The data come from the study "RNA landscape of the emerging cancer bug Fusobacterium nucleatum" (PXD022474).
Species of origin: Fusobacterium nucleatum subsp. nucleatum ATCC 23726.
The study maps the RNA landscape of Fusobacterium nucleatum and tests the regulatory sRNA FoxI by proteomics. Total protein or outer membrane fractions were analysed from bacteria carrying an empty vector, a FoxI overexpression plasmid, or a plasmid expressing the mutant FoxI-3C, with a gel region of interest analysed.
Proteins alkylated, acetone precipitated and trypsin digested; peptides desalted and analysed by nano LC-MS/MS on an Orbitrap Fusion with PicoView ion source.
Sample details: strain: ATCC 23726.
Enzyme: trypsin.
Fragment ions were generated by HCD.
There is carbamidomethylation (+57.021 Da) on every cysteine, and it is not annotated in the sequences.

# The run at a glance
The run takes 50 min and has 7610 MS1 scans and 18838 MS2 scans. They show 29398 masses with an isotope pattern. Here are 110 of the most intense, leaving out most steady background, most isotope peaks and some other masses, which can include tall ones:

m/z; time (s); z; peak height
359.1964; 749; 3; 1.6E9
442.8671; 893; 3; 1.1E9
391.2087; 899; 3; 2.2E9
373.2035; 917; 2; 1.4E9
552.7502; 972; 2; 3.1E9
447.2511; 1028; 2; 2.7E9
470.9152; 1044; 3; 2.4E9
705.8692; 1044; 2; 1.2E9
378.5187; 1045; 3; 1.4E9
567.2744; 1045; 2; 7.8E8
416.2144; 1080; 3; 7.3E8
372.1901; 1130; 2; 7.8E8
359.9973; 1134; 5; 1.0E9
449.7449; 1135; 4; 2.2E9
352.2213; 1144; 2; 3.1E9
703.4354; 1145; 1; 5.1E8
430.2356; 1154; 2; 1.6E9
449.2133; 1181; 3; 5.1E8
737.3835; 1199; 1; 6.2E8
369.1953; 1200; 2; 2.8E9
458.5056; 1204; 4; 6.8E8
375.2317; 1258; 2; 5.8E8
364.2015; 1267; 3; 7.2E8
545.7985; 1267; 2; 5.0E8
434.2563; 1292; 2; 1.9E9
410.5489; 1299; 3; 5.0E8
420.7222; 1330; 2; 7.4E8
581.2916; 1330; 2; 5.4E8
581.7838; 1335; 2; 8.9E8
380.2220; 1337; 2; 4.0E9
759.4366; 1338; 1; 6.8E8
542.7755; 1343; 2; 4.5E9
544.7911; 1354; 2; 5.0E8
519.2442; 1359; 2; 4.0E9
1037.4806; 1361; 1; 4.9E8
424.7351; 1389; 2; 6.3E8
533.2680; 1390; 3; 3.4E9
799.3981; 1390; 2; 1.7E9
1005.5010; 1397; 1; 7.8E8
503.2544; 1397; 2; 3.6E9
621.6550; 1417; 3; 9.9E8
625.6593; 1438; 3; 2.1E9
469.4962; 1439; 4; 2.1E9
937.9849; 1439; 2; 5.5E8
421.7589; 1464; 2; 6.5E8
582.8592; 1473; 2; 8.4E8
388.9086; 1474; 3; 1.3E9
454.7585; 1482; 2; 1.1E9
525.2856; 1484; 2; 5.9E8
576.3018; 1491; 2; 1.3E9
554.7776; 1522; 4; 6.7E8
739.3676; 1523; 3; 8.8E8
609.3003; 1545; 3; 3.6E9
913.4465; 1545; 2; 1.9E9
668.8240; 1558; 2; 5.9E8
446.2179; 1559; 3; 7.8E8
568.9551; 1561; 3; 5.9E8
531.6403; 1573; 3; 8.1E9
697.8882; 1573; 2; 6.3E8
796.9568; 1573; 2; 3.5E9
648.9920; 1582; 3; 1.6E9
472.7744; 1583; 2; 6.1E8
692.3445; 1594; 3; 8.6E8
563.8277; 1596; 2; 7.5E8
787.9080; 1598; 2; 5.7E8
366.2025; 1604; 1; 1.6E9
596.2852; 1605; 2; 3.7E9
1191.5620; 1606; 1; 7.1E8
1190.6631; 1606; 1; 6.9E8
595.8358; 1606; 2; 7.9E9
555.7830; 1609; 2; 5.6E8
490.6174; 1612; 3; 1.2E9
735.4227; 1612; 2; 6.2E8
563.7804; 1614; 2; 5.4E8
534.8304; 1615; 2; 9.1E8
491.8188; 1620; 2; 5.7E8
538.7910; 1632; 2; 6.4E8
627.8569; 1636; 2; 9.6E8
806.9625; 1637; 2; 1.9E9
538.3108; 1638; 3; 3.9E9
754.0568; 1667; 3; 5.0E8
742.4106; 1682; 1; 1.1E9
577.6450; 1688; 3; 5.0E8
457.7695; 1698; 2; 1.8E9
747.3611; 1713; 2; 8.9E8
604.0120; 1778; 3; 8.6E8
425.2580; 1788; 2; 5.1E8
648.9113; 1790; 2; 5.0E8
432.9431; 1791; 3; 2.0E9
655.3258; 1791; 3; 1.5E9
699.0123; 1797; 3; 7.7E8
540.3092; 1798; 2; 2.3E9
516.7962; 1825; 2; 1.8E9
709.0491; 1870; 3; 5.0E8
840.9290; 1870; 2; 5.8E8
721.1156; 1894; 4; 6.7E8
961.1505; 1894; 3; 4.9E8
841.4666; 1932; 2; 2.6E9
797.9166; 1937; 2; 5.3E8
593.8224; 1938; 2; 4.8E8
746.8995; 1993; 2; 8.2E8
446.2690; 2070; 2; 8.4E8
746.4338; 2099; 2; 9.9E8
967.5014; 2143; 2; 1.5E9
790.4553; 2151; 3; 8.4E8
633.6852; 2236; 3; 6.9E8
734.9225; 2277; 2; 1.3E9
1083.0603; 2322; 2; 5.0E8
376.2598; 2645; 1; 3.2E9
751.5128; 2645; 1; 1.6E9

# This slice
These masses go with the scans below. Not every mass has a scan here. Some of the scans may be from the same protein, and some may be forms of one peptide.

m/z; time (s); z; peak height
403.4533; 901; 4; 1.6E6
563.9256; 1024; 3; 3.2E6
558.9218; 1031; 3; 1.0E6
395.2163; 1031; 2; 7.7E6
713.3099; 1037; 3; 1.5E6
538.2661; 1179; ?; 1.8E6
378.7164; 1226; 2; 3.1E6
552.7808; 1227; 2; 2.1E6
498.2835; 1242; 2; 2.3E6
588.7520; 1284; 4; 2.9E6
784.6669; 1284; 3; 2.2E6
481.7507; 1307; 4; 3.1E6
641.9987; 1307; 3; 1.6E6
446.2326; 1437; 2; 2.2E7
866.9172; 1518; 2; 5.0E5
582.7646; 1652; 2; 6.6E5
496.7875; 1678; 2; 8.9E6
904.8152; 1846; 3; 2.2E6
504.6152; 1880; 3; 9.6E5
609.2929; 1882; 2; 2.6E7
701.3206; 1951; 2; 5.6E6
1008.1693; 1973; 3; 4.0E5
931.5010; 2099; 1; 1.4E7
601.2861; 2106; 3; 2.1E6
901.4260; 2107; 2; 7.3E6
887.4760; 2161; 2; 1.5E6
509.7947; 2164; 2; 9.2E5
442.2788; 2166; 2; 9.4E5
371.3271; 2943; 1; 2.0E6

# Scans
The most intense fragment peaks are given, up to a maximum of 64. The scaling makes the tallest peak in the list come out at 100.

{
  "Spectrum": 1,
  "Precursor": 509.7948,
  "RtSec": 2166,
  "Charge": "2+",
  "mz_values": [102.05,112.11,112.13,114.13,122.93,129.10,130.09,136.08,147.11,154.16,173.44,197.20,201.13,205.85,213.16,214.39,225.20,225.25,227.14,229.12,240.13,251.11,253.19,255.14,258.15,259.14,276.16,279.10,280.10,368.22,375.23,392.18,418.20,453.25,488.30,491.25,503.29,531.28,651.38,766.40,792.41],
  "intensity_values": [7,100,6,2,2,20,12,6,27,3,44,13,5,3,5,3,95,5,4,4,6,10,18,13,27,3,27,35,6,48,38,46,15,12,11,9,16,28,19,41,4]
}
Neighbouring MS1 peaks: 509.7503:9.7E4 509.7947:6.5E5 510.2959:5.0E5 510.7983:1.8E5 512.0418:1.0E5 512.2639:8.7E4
Marked peaks:
m/z 147.11: y1
m/z 276.16: y2
m/z 375.23: y3
m/z 488.30: y4
m/z 651.38: y5
m/z 766.40: y6
m/z 253.19: b2
m/z 368.22: b3
m/z 531.28: b4
m/z 129.10: y1-H2O
m/z 130.09: y1-NH3
m/z 258.15: y2-H2O
m/z 112.11: a1
m/z 225.20: a2
m/z 503.29: a4
m/z 201.13: int LD-CO
m/z 213.16: int IV
m/z 229.12: int LD
m/z 251.11: int DY-CO
m/z 279.10: int DY
m/z 392.18: int LDY
m/z 491.25: int DYIV
m/z 102.05: immonium E
m/z 136.08: immonium Y
Proposed peptides:
- [Delta:H(2)C(2)]-ILDYIVEK - 0.90

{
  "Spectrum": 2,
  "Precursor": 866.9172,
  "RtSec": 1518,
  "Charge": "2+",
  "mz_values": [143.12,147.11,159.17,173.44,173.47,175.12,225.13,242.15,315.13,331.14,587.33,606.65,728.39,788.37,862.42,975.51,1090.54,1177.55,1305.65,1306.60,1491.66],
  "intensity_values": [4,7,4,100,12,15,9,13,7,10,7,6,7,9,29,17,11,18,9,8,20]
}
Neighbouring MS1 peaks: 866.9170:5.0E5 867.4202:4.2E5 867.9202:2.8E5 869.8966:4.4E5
Marked peaks:
m/z 175.12: y1
m/z 587.33: y5
m/z 862.42: y7
m/z 975.51: y8
m/z 1090.54: y9
m/z 1177.55: y10
m/z 1491.66: y13
m/z 242.15: b2
m/z 788.37: y6-NH3
m/z 225.13: b2-NH3
Proposed peptides:
- IQGEQSDIGW[Dioxidation]GNQIR - 0.90

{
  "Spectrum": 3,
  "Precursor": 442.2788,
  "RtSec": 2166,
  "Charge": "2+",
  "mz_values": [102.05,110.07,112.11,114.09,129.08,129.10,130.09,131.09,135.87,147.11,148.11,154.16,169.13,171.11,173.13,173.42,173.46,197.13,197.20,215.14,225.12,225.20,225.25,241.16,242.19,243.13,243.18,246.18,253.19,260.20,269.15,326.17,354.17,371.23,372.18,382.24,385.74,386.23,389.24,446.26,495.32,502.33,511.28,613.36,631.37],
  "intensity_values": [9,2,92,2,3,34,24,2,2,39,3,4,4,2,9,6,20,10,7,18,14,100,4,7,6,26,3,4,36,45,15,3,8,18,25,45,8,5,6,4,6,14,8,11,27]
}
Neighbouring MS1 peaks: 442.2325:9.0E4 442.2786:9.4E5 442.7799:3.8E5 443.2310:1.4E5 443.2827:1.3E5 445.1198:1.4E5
Marked peaks:
m/z 147.11: y1
m/z 260.20: y2
m/z 389.24: y3
m/z 502.33: y4
m/z 631.37: y5
m/z 253.19: b2
m/z 382.24: b3
m/z 495.32: b4
m/z 129.10: y1-H2O
m/z 130.09: y1-NH3
m/z 242.19: y2-H2O
m/z 371.23: y3-H2O
m/z 613.36: y5-H2O
m/z 112.11: a1
m/z 225.20: a2
m/z 215.14: int LE-CO
m/z 243.13: int LE
m/z 354.17: int ELE-H2O
m/z 372.18: int ELE
m/z 102.05: immonium E
Proposed peptides:
- [Delta:H(2)C(2)]-LLELELK - 0.45
- [Delta:H(2)C(2)]-LLELEIK - 0.45
Leucine and isoleucine cannot be told apart here.

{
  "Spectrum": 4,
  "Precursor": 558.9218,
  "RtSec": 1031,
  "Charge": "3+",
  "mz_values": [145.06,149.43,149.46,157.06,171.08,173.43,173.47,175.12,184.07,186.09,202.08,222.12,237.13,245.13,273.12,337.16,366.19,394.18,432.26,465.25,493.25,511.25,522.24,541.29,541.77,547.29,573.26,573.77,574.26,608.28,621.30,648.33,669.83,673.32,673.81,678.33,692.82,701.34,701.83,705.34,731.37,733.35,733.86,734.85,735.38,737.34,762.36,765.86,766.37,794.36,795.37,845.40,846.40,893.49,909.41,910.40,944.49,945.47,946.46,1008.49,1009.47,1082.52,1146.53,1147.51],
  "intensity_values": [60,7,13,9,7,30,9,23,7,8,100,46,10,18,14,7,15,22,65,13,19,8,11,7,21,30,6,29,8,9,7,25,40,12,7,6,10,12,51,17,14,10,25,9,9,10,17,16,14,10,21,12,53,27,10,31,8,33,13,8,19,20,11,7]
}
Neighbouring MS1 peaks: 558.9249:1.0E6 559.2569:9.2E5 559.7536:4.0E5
Marked peaks:
m/z 175.12: y1
m/z 432.26: y4
m/z 547.29: y5
m/z 648.33: y6
m/z 795.37: y7
m/z 910.40: y8
m/z 1009.47: y9
m/z 1146.53: y10
m/z 573.77: y10^2
m/z 731.37: y7-CH4SO
m/z 846.40: y8-CH4SO
m/z 945.47: y9-CH4SO
m/z 1082.52: y10-CH4SO
m/z 541.77: y10-CH4SO^2
m/z 186.09: int GAG
m/z 273.12: int SGAG
Proposed peptides:
- ASGAGGQHVN[Deamidated]M[Oxidation]TDSAVR - 0.95

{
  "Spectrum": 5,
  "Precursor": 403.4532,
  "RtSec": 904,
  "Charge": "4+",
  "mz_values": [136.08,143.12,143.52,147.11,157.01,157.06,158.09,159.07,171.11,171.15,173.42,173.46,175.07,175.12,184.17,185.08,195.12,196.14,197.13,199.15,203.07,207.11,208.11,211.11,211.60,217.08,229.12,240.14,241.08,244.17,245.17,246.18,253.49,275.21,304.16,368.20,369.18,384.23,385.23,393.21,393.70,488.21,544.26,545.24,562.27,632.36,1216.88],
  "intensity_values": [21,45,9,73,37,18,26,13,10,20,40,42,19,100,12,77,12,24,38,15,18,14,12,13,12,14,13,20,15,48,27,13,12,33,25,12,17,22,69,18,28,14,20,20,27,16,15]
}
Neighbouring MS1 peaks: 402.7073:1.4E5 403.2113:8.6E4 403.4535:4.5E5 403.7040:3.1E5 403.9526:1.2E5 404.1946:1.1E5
Marked peaks: nothing assigned
Proposed peptides: no peptide assigned

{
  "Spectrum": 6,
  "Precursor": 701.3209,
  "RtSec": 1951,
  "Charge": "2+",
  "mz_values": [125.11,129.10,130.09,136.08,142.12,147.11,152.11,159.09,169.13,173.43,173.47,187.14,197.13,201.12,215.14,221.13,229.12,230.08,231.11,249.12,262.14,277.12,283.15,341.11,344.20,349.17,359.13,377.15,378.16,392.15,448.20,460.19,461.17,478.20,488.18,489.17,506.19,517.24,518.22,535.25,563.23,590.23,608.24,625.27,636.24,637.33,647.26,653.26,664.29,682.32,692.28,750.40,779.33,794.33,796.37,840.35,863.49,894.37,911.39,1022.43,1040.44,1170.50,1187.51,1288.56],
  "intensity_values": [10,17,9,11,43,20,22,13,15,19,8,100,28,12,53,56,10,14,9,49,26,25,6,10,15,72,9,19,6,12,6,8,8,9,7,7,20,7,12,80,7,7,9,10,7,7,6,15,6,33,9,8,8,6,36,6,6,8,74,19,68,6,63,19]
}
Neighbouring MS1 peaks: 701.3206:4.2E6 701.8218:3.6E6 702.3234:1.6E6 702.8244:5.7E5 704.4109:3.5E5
Marked peaks:
m/z 147.11: y1
m/z 262.14: y2
m/z 349.17: y3
m/z 535.25: y4
m/z 682.32: y5
m/z 796.37: y6
m/z 911.39: y7
m/z 1040.44: y8
m/z 1187.51: y9
m/z 1288.56: y10
m/z 215.14: b2
m/z 129.10: y1-H2O
m/z 130.09: y1-NH3
m/z 894.37: y7-NH3
m/z 1022.43: y8-H2O
m/z 197.13: b2-H2O
m/z 344.20: b3-H2O
m/z 187.14: a2
m/z 221.13: int TF-CO
m/z 230.08: int DN
m/z 231.11: int TF-H2O
m/z 249.12: int TF
m/z 277.12: int FE
m/z 377.15: int DNF
m/z 448.20: int NFW
m/z 506.19: int FEDN
m/z 563.23: int DNFW
m/z 159.09: immonium W
Proposed peptides:
- LTFEDNFWSDK - 0.99

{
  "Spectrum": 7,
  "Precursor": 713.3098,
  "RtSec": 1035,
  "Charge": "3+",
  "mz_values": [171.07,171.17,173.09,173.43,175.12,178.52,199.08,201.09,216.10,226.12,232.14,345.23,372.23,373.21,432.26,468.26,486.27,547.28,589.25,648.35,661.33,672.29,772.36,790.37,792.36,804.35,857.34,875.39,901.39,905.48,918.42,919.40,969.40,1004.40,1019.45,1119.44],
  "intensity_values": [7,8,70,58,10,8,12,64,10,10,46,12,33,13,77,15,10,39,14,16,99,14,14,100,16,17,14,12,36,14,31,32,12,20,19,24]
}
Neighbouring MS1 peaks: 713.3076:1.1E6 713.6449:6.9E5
Marked peaks:
m/z 175.12: y1
m/z 232.14: y2
m/z 345.23: y3
m/z 432.26: y4
m/z 547.28: y5
m/z 661.33: y6
m/z 790.37: y7
m/z 918.42: y8
m/z 804.35: y14^2
m/z 969.40: y17^2
m/z 201.09: b2
m/z 875.39: b8
m/z 1004.40: b9
m/z 1119.44: b10
m/z 772.36: y7-H2O
m/z 901.39: y8-NH3
m/z 173.09: a2
m/z 216.10: int TN
Proposed peptides:
- AETNDKSEEDTQENDSIGR - 0.99

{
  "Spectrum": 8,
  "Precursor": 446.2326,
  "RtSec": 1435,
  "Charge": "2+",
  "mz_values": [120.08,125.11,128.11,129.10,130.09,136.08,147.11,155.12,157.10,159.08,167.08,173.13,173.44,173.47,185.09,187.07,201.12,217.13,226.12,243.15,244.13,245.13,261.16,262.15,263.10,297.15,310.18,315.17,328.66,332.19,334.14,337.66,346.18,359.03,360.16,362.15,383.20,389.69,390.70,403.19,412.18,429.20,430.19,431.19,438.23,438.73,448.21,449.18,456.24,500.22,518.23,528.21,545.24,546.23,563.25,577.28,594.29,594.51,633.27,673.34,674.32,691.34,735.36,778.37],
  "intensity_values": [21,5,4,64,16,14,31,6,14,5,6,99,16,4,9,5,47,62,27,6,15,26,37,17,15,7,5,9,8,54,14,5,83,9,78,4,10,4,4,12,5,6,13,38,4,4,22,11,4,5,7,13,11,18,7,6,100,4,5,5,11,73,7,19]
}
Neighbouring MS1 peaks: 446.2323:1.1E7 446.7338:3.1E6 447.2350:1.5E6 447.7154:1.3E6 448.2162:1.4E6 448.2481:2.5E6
Marked peaks:
m/z 147.11: y1
m/z 261.16: y2
m/z 332.19: y3
m/z 594.29: y5
m/z 691.34: y6
m/z 346.18: y6^2
m/z 778.37: y7
m/z 389.69: y7^2
m/z 201.12: b2
m/z 129.10: y1-H2O
m/z 130.09: y1-NH3
m/z 243.15: y2-H2O
m/z 244.13: y2-NH3
m/z 315.17: y3-NH3
m/z 430.19: y4-NH3
m/z 673.34: y6-H2O
m/z 674.32: y6-NH3
m/z 337.66: y6-NH3^2
m/z 173.13: a2
m/z 157.10: int SP-CO
m/z 159.08: int DA-CO
m/z 167.08: int SP-H2O
m/z 185.09: int SP
m/z 187.07: int DA
m/z 217.13: int PF-CO
m/z 245.13: int PF
m/z 263.10: int FD
m/z 334.14: int FDA
m/z 360.16: int PFD
m/z 431.19: int PFDA
m/z 545.24: int PFDAN
m/z 120.08: immonium F
Proposed peptides:
- ISPFDANK - 0.99

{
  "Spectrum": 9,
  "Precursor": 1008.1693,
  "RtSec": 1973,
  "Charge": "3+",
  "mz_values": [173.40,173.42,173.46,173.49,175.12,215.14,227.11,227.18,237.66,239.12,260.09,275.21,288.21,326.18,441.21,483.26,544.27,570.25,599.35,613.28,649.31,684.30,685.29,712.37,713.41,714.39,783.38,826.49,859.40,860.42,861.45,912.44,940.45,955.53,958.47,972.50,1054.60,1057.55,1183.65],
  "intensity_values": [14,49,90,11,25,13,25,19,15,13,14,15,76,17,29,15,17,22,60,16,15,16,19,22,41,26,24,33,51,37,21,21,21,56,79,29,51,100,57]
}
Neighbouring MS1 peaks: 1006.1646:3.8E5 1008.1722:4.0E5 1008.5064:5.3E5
Marked peaks:
m/z 175.12: y1
m/z 288.21: y2
m/z 713.41: y6
m/z 826.49: y7
m/z 955.53: y8
m/z 1054.60: y9
m/z 1183.65: y10
m/z 239.12: b2
m/z 859.40: b8
m/z 958.47: b9
m/z 1057.55: b10
m/z 861.45: y15-H2O^2
m/z 613.28: b6-H2O
m/z 940.45: b9-H2O
m/z 227.11: int PE
m/z 326.18: int VPE
Proposed peptides:
- HTSFASVEVVPEVDENVEVEINPVDIR - 0.90

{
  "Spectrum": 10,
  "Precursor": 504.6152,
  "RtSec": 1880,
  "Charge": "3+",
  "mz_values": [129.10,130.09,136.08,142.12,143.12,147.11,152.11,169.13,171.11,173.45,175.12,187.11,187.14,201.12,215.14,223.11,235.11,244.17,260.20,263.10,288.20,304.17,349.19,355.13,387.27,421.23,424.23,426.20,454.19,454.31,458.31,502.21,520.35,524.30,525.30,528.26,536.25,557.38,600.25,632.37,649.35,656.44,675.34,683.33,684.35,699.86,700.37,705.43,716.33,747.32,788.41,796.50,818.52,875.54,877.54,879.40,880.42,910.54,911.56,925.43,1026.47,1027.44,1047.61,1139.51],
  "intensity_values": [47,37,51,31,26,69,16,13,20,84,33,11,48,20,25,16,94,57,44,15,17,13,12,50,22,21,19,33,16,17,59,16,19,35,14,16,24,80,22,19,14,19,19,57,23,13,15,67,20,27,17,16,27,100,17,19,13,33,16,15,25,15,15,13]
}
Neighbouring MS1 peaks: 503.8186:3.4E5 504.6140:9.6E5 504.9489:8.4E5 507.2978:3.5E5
Marked peaks:
m/z 147.11: y1
m/z 260.20: y2
m/z 187.14: y3^2
m/z 520.35: y4
m/z 796.50: y6
m/z 910.54: y7
m/z 1047.61: y8
m/z 524.30: y8^2
m/z 649.35: y10^2
m/z 699.86: y11^2
m/z 215.14: b2
m/z 716.33: b6
m/z 129.10: y1-H2O
m/z 130.09: y1-NH3
m/z 424.23: int LYF
m/z 136.08: immonium Y
Proposed peptides:
- LTSYHNLYFLIK - 0.99

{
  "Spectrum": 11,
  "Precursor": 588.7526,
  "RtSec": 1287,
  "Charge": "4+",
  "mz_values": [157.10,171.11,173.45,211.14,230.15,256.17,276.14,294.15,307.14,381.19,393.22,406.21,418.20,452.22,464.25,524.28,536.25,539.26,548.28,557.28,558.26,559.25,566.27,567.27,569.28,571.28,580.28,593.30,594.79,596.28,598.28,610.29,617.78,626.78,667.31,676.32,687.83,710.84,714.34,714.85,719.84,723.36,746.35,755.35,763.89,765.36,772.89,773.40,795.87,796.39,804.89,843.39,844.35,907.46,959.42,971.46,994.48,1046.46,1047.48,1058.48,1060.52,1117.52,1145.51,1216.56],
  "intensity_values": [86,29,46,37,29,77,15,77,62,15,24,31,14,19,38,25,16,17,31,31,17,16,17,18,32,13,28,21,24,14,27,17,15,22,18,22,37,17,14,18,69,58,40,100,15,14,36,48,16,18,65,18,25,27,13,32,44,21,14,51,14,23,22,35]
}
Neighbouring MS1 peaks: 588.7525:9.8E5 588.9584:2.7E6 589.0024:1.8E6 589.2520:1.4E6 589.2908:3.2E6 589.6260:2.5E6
Marked peaks:
m/z 307.14: y2
m/z 406.21: y3
m/z 569.28: y4
m/z 765.36: b6
m/z 610.29: b10^2
m/z 393.22: a3
Proposed peptides:
- YKEDTKPLDEECDCYVCK - 0.90
Further peaks fit a co-eluting peptide: GVVASVGHSGASYEAVM[Oxidation]K (3+, m/z 588.96): b2 157.10, b3 256.17, y2 294.15, y4 464.25, y5 593.30, y7 843.39, y10 1058.48

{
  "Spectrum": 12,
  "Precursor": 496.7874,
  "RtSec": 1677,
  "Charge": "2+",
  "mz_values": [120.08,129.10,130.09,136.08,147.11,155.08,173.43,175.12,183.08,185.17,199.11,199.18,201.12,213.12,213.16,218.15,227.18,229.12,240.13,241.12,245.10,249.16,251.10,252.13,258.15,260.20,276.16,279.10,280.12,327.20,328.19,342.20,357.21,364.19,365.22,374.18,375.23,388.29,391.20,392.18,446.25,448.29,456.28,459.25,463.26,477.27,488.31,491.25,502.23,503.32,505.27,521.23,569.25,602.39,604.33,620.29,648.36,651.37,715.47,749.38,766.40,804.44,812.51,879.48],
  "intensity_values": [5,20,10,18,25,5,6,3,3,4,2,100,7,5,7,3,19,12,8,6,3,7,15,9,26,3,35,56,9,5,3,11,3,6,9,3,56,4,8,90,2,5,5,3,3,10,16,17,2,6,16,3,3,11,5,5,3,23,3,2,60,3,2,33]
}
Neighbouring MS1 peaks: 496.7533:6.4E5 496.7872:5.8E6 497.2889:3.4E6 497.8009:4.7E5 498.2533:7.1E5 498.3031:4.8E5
Relative to scan 1, the neutral mass is about 26.01 Da lighter. Recurring here: scan 1's y1, y2, y3, y4, y5 and y6. Moved by the same mass: scan 1's b2 to 227.18, b3 to 342.20, b4 to 505.27.
Marked peaks:
m/z 147.11: y1
m/z 276.16: y2
m/z 375.23: y3
m/z 488.31: y4
m/z 651.37: y5
m/z 766.40: y6
m/z 879.48: y7
m/z 227.18: b2
m/z 342.20: b3
m/z 505.27: b4
m/z 129.10: y1-H2O
m/z 130.09: y1-NH3
m/z 258.15: y2-H2O
m/z 357.21: y3-H2O
m/z 199.18: a2
m/z 477.27: a4
m/z 185.17: int IV-CO
m/z 201.12: int LD-CO
m/z 213.16: int IV
m/z 229.12: int LD
m/z 251.10: int DY-CO
m/z 279.10: int DY
m/z 392.18: int LDY
m/z 491.25: int DYIV
m/z 136.08: immonium Y
Proposed peptides:
- ILDYIVEK - 0.99

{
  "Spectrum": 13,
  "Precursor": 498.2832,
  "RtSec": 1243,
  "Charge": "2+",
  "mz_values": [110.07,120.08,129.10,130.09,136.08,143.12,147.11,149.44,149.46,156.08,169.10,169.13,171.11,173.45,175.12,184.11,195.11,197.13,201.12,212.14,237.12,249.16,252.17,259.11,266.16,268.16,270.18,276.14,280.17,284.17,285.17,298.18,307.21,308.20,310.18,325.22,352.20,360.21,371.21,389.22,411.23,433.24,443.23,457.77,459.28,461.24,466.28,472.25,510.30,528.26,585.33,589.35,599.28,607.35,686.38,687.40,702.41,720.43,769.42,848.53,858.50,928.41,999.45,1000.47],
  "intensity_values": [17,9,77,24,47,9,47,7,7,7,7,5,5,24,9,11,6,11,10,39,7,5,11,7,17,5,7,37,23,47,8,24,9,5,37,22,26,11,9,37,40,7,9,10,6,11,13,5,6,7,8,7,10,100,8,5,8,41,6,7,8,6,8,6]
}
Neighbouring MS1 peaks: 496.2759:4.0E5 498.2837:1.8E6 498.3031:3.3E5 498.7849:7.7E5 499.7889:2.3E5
Marked peaks:
m/z 147.11: y1
m/z 310.18: y2
m/z 411.23: y3
m/z 510.30: y4
m/z 607.35: y5
m/z 720.43: y6
m/z 848.53: y7
m/z 276.14: b2
m/z 389.22: b3
m/z 585.33: b5
m/z 686.38: b6
m/z 129.10: y1-H2O
m/z 130.09: y1-NH3
m/z 702.41: y6-H2O
m/z 212.14: b2-CH4SO
m/z 259.11: b2-NH3
m/z 325.22: b3-CH4SO
m/z 371.21: b3-H2O
m/z 284.17: b5-H2O^2
m/z 466.28: p-CH4SO^2
m/z 169.13: int PV-CO
m/z 197.13: int PV
m/z 201.12: int VT
m/z 280.17: int PVT-H2O
m/z 298.18: int PVT
m/z 461.24: int PVTY
m/z 136.08: immonium Y
Proposed peptides:
- M[Oxidation]KLPVTYK - 0.99

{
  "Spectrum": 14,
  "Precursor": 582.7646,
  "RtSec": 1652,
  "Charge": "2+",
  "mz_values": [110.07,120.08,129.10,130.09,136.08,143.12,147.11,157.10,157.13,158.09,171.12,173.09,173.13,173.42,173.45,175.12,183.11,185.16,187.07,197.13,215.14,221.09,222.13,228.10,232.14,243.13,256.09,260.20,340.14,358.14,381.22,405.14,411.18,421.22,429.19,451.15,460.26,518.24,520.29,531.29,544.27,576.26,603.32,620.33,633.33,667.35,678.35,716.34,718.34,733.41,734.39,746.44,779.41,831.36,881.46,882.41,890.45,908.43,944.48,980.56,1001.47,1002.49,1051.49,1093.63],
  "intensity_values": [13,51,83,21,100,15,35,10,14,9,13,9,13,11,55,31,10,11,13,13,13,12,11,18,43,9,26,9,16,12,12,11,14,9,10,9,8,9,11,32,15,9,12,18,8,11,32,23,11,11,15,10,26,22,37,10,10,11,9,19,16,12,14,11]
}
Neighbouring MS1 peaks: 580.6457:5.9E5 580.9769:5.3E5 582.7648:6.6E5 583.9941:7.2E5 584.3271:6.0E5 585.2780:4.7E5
Marked peaks:
m/z 147.11: y1
m/z 381.22: y3
m/z 544.27: y4
m/z 716.34: y6
m/z 831.36: y7
m/z 1001.47: y9
m/z 221.09: b2
m/z 129.10: y1-H2O
m/z 130.09: y1-NH3
m/z 451.15: int DGDY
m/z 120.08: immonium F
m/z 136.08: immonium Y
Proposed peptides:
- YGIDGDYSFK - 0.99

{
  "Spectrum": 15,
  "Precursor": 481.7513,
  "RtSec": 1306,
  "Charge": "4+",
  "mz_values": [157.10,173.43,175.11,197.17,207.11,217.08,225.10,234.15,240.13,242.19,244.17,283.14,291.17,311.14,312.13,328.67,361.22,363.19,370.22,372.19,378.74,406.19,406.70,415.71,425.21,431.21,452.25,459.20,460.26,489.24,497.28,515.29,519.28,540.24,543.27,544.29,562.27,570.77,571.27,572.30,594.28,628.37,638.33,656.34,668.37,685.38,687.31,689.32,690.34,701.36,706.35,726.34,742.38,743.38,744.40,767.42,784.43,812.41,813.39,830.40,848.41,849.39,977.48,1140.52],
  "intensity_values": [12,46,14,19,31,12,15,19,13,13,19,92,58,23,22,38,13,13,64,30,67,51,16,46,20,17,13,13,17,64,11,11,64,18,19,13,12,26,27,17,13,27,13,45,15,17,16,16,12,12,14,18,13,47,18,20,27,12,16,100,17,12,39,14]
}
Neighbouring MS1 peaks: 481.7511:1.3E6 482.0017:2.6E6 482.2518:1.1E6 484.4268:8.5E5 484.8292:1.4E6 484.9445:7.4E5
Marked peaks:
m/z 234.15: y2
m/z 291.17: y3
m/z 406.19: y4
m/z 519.28: y5
m/z 656.34: y6
m/z 328.67: y6^2
m/z 743.38: y7
m/z 372.19: y7^2
m/z 830.40: y8
m/z 415.71: y8^2
m/z 977.48: y9
m/z 489.24: y9^2
m/z 1140.52: y10
m/z 570.77: y10^2
m/z 242.19: b2
m/z 628.37: b5
m/z 638.33: y6-H2O
m/z 726.34: y7-NH3
m/z 363.19: y7-H2O^2
m/z 813.39: y8-NH3
m/z 406.70: y8-H2O^2
m/z 668.37: b6-NH3
m/z 767.42: b7-NH3
m/z 157.10: int GV
m/z 225.10: int SH
m/z 283.14: int YF-CO
m/z 311.14: int YF
m/z 312.13: int SSH
m/z 459.20: int FSSH
m/z 571.27: y10^2 isotope
Proposed peptides:
- KIKEEGVYFSSHIDGSK - 0.99

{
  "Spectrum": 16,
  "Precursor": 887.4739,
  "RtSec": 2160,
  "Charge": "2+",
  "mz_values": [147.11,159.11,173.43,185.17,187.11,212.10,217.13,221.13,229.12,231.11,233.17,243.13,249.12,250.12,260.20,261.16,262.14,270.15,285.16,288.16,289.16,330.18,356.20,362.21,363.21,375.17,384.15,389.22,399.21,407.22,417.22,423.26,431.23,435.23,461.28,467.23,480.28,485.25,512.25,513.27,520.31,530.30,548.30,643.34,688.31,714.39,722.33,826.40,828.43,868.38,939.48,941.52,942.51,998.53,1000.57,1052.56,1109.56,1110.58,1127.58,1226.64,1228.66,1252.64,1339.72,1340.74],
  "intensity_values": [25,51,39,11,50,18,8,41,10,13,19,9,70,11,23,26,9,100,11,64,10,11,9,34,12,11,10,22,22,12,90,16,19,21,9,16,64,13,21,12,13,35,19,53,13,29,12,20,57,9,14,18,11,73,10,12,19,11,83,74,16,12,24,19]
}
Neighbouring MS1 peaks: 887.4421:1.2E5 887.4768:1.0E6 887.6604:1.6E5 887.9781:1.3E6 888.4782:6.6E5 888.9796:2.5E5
Marked peaks:
m/z 147.11: y1
m/z 260.20: y2
m/z 423.26: y3
m/z 480.28: y4
m/z 643.34: y5
m/z 714.39: y6
m/z 828.43: y7
m/z 941.52: y8
m/z 998.53: y9
m/z 1127.58: y10
m/z 1226.64: y11
m/z 1339.72: y12
m/z 187.11: b2
m/z 288.16: b3
m/z 435.23: b4
m/z 548.30: b5
m/z 1109.56: y10-H2O
m/z 270.15: b3-H2O
m/z 417.22: b4-H2O
m/z 530.30: b5-H2O
m/z 159.11: a2
m/z 520.31: a5
m/z 221.13: int TF-CO
m/z 229.12: int VE
m/z 231.11: int TF-H2O
m/z 233.17: int FL-CO
m/z 249.12: int TF
m/z 261.16: int FL
m/z 285.16: int GIN
m/z 362.21: int TFL
Proposed peptides:
- SVTFLVEGINAYGYLK - 0.99

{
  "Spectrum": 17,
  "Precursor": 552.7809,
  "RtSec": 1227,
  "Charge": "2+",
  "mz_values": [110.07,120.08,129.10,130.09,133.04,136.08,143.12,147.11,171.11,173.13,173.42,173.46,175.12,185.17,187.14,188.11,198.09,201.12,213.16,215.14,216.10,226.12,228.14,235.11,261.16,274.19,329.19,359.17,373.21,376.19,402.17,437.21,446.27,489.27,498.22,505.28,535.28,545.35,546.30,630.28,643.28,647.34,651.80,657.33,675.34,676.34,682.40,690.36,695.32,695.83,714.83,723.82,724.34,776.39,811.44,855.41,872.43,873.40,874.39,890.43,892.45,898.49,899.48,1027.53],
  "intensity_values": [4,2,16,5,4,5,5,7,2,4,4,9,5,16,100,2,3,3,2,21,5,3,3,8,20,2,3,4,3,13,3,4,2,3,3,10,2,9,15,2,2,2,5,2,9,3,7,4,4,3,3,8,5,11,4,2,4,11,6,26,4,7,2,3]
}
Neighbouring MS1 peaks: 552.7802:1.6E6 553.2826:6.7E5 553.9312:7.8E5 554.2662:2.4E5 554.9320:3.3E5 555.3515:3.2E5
Marked peaks:
m/z 147.11: y1
m/z 261.16: y2
m/z 376.19: y3
m/z 489.27: y4
m/z 546.30: y5
m/z 675.34: y6
m/z 776.39: y7
m/z 890.43: y8
m/z 215.14: b2
m/z 329.19: b3
m/z 129.10: y1-H2O
m/z 130.09: y1-NH3
m/z 359.17: y3-NH3
m/z 657.33: y6-H2O
m/z 872.43: y8-H2O
m/z 873.40: y8-NH3
m/z 437.21: y8-NH3^2
m/z 187.14: a2
m/z 143.12: int GI-CO
m/z 171.11: int GI
m/z 216.10: int NT
m/z 228.14: int LN
Proposed peptides:
- TLNTEGIDNK - 0.99

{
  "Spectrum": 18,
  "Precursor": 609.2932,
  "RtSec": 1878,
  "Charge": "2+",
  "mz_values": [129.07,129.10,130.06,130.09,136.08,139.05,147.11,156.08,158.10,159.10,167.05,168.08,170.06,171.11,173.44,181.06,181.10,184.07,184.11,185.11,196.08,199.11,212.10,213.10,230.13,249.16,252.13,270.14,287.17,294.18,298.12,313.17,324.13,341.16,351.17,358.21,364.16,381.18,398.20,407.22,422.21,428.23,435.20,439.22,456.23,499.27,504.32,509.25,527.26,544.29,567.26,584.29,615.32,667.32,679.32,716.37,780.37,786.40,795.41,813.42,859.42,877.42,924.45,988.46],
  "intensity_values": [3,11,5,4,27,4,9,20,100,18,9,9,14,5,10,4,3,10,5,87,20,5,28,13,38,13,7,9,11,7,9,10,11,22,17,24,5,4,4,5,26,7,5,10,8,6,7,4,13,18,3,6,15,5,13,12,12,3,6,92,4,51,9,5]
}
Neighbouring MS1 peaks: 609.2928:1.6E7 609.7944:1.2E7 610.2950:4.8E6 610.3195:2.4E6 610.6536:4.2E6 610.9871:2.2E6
Marked peaks: nothing assigned
Proposed peptides: unassigned

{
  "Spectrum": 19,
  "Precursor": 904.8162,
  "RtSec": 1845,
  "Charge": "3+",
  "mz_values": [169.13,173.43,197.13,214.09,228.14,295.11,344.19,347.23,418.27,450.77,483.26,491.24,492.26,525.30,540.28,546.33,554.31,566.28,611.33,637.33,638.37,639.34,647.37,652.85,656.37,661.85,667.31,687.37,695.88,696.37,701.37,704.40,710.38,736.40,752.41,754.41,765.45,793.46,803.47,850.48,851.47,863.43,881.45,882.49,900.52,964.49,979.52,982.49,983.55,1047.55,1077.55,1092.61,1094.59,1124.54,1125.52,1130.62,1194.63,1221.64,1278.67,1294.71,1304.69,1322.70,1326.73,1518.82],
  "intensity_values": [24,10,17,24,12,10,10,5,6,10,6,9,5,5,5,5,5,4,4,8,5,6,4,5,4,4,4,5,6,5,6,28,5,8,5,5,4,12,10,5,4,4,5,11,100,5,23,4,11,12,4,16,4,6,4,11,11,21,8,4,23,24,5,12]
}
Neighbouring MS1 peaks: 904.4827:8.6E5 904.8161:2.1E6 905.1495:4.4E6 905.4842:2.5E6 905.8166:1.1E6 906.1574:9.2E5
Marked peaks:
m/z 347.23: y3
m/z 418.27: y4
m/z 546.33: y5
m/z 647.37: y6
m/z 704.40: y7
m/z 803.47: y8
m/z 900.52: y9
m/z 450.77: y9^2
m/z 1047.55: y10
m/z 1194.63: y11
m/z 695.88: y13^2
m/z 228.14: b3
m/z 793.46: b8
m/z 850.48: b9
m/z 979.52: b10
m/z 1092.61: b11
m/z 1221.64: b12
m/z 611.33: b12^2
m/z 1322.70: b13
m/z 661.85: b13^2
m/z 710.38: b14^2
m/z 1518.82: b15
m/z 687.37: y7-NH3
m/z 1130.62: y11-CH4SO
m/z 525.30: b6-H2O
m/z 1304.69: b13-H2O
m/z 652.85: b13-H2O^2
m/z 1294.71: a13
m/z 169.13: int PV-CO
m/z 197.13: int PV
m/z 295.11: int FM[Oxidation]
m/z 483.26: int PVGTQ
Proposed peptides:
- AGVITTLHGEIETPVFM[Oxidation]PVGTQATVK - 0.99

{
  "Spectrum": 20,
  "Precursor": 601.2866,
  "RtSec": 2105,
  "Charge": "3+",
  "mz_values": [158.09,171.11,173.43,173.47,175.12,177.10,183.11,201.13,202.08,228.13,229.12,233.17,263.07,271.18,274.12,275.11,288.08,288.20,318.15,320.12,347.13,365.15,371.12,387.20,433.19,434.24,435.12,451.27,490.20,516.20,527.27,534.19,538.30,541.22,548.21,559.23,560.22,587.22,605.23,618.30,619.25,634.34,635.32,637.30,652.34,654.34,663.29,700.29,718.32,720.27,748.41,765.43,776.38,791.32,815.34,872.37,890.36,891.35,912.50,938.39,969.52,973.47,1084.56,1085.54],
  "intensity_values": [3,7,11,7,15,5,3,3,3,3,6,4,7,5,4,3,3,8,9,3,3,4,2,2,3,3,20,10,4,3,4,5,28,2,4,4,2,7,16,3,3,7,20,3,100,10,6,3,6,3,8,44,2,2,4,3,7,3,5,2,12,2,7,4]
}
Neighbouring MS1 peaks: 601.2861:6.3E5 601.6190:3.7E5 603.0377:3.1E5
Marked peaks:
m/z 175.12: y1
m/z 288.20: y2
m/z 451.27: y3
m/z 538.30: y4
m/z 652.34: y5
m/z 765.43: y6
m/z 912.50: y7
m/z 969.52: y8
m/z 1084.56: y9
m/z 171.11: b2
m/z 318.15: b3
m/z 490.20: b5
m/z 605.23: b6
m/z 718.32: b7
m/z 890.36: b9
m/z 158.09: y1-NH3
m/z 271.18: y2-NH3
m/z 434.24: y3-NH3
m/z 634.34: y5-H2O
m/z 635.32: y5-NH3
m/z 748.41: y6-NH3
m/z 587.22: b6-H2O
m/z 700.29: b7-H2O
m/z 815.34: b8-H2O
m/z 201.13: int DI-CO
m/z 202.08: int NS
m/z 229.12: int DI
m/z 263.07: int M[Oxidation]D
m/z 288.08: int DGD
m/z 365.15: int NSY
m/z 435.12: int M[Oxidation]DGD
Proposed peptides:
- AVM[Oxidation]DGDIDGFINSYLR - 0.99

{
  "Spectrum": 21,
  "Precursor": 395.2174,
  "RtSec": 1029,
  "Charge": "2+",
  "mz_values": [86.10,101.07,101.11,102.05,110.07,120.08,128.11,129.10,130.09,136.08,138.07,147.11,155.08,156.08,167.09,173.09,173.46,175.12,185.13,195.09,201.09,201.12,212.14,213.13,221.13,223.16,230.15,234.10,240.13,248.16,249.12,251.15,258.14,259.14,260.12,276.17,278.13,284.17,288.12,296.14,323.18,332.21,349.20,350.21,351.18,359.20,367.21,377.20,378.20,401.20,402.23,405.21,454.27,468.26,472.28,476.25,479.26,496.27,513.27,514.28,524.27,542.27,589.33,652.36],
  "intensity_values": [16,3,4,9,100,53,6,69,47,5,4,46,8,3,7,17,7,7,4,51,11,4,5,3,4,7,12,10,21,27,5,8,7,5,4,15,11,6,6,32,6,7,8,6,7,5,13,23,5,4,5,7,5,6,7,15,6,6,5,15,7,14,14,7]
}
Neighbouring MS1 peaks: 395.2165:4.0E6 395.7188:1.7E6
Marked peaks:
m/z 147.11: y1
m/z 248.16: y2
m/z 652.36: y6
m/z 195.09: b2
m/z 296.14: b3
m/z 542.27: b5
m/z 129.10: y1-H2O
m/z 130.09: y1-NH3
m/z 230.15: y2-H2O
m/z 278.13: b3-H2O
m/z 524.27: b5-H2O
m/z 167.09: a2
m/z 514.28: a5
m/z 201.12: int TV
m/z 221.13: int FT-CO
m/z 240.13: int GTV-H2O
m/z 249.12: int FT
m/z 258.14: int GTV
m/z 405.21: int GTVF
m/z 101.11: immonium K
m/z 110.07: immonium H
m/z 120.08: immonium F
Proposed peptides:
- HGTVFTK - 0.95

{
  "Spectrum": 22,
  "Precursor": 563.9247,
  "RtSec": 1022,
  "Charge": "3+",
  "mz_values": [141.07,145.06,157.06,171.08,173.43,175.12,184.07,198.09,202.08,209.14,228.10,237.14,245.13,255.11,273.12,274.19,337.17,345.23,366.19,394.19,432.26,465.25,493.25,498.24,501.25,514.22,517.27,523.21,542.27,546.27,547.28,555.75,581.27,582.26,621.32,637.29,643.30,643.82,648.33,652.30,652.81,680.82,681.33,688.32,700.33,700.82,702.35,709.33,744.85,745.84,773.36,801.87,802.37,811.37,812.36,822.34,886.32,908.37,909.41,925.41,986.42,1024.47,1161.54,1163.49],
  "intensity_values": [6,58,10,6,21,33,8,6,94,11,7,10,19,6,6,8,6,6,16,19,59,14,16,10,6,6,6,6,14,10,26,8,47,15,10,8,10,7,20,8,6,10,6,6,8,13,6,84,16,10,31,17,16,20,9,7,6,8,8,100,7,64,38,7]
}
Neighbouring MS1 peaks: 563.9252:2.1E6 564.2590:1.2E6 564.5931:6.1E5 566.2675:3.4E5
Against scan 4, this peptide measures about 15.01 Da heavier. Recurring here: that scan's y1, y4, y5 and y6. Shifted by that mass, divided by the ion's charge: that scan's y8 to 925.41, y9 to 1024.47, y10 to 1161.54, y10^2 to 581.27.
Marked peaks:
m/z 175.12: y1
m/z 274.19: y2
m/z 345.23: y3
m/z 432.26: y4
m/z 547.28: y5
m/z 648.33: y6
m/z 811.37: y7
m/z 925.41: y8
m/z 1024.47: y9
m/z 1161.54: y10
m/z 581.27: y10^2
m/z 908.37: y8-NH3
m/z 141.07: b2-H2O
m/z 198.09: b3-H2O
m/z 273.12: int SGAG
Proposed peptides:
- ASGAGGQHVNM[Dioxidation]TDSAVR - 0.85

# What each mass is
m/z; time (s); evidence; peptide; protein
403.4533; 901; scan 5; unassigned; -
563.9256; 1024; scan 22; ASGAGGQHVNM[Dioxidation]TDSAVR; prfB
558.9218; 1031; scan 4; ASGAGGQHVN[Deamidated]M[Oxidation]TDSAVR; prfB
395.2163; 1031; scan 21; HGTVFTK; tgt
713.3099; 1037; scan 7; AETNDKSEEDTQENDSIGR; fruA
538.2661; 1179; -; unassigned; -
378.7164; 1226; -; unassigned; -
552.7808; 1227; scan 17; TLNTEGIDNK; Pyridine nucleotide-disulfide oxidoreductase (D5RDR4)
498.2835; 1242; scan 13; M[Oxidation]KLPVTYK; tgt
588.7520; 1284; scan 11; YKEDTKPLDEECDCYVCK; tgt
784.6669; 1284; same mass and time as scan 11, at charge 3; YKEDTKPLDEECDCYVCK; tgt
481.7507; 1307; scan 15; KIKEEGVYFSSHIDGSK; tgt
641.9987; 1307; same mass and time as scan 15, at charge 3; KIKEEGVYFSSHIDGSK; tgt
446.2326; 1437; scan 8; ISPFDANK; prfB
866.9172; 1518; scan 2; IQGEQSDIGW[Dioxidation]GNQIR; prfB
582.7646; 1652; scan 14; YGIDGDYSFK; Pyridine nucleotide-disulfide oxidoreductase (D5RDR4)
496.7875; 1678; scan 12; ILDYIVEK; tgt
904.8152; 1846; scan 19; AGVITTLHGEIETPVFM[Oxidation]PVGTQATVK; tgt
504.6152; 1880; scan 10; LTSYHNLYFLIK; tgt
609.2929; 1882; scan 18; unassigned; -
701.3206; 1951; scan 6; LTFEDNFWSDK; prfB
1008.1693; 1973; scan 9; HTSFASVEVVPEVDENVEVEINPVDIR; prfB
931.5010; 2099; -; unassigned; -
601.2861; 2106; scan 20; AVM[Oxidation]DGDIDGFINSYLR; prfB
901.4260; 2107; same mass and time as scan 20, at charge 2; AVM[Oxidation]DGDIDGFINSYLR; prfB
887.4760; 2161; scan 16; SVTFLVEGINAYGYLK; prfB
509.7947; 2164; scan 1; [Delta:H(2)C(2)]-ILDYIVEK; tgt
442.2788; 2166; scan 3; [Delta:H(2)C(2)]-LLELELK (I or L uncertain); prfB
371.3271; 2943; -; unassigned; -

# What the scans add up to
- Scans 1, 10, 11, 12, 13, 15, 19 and 21: 7 peptides of Queuine tRNA-ribosyltransferase (tgt, Q8RDN0). These scans cover residues 1-8, 18-43, 107-123, 232-239, 279-285, 296-313 and 334-345 of its 373 residues.
- Scans 2, 3, 4, 6, 8, 9, 16, 20 and 22: 8 peptides of Peptide chain release factor 2 (prfB, A0ABN5J3X0). These scans cover residues 23-33, 160-175, 186-193, 196-222, 228-244, 277-283, 292-306 and 330-345 of its 350 residues.
- Scans 14 and 17: 2 peptides of Pyridine nucleotide-disulfide oxidoreductase (HMPREF0397_1349, D5RDR4). These scans cover residues 68-77 and 151-160 of its 459 residues.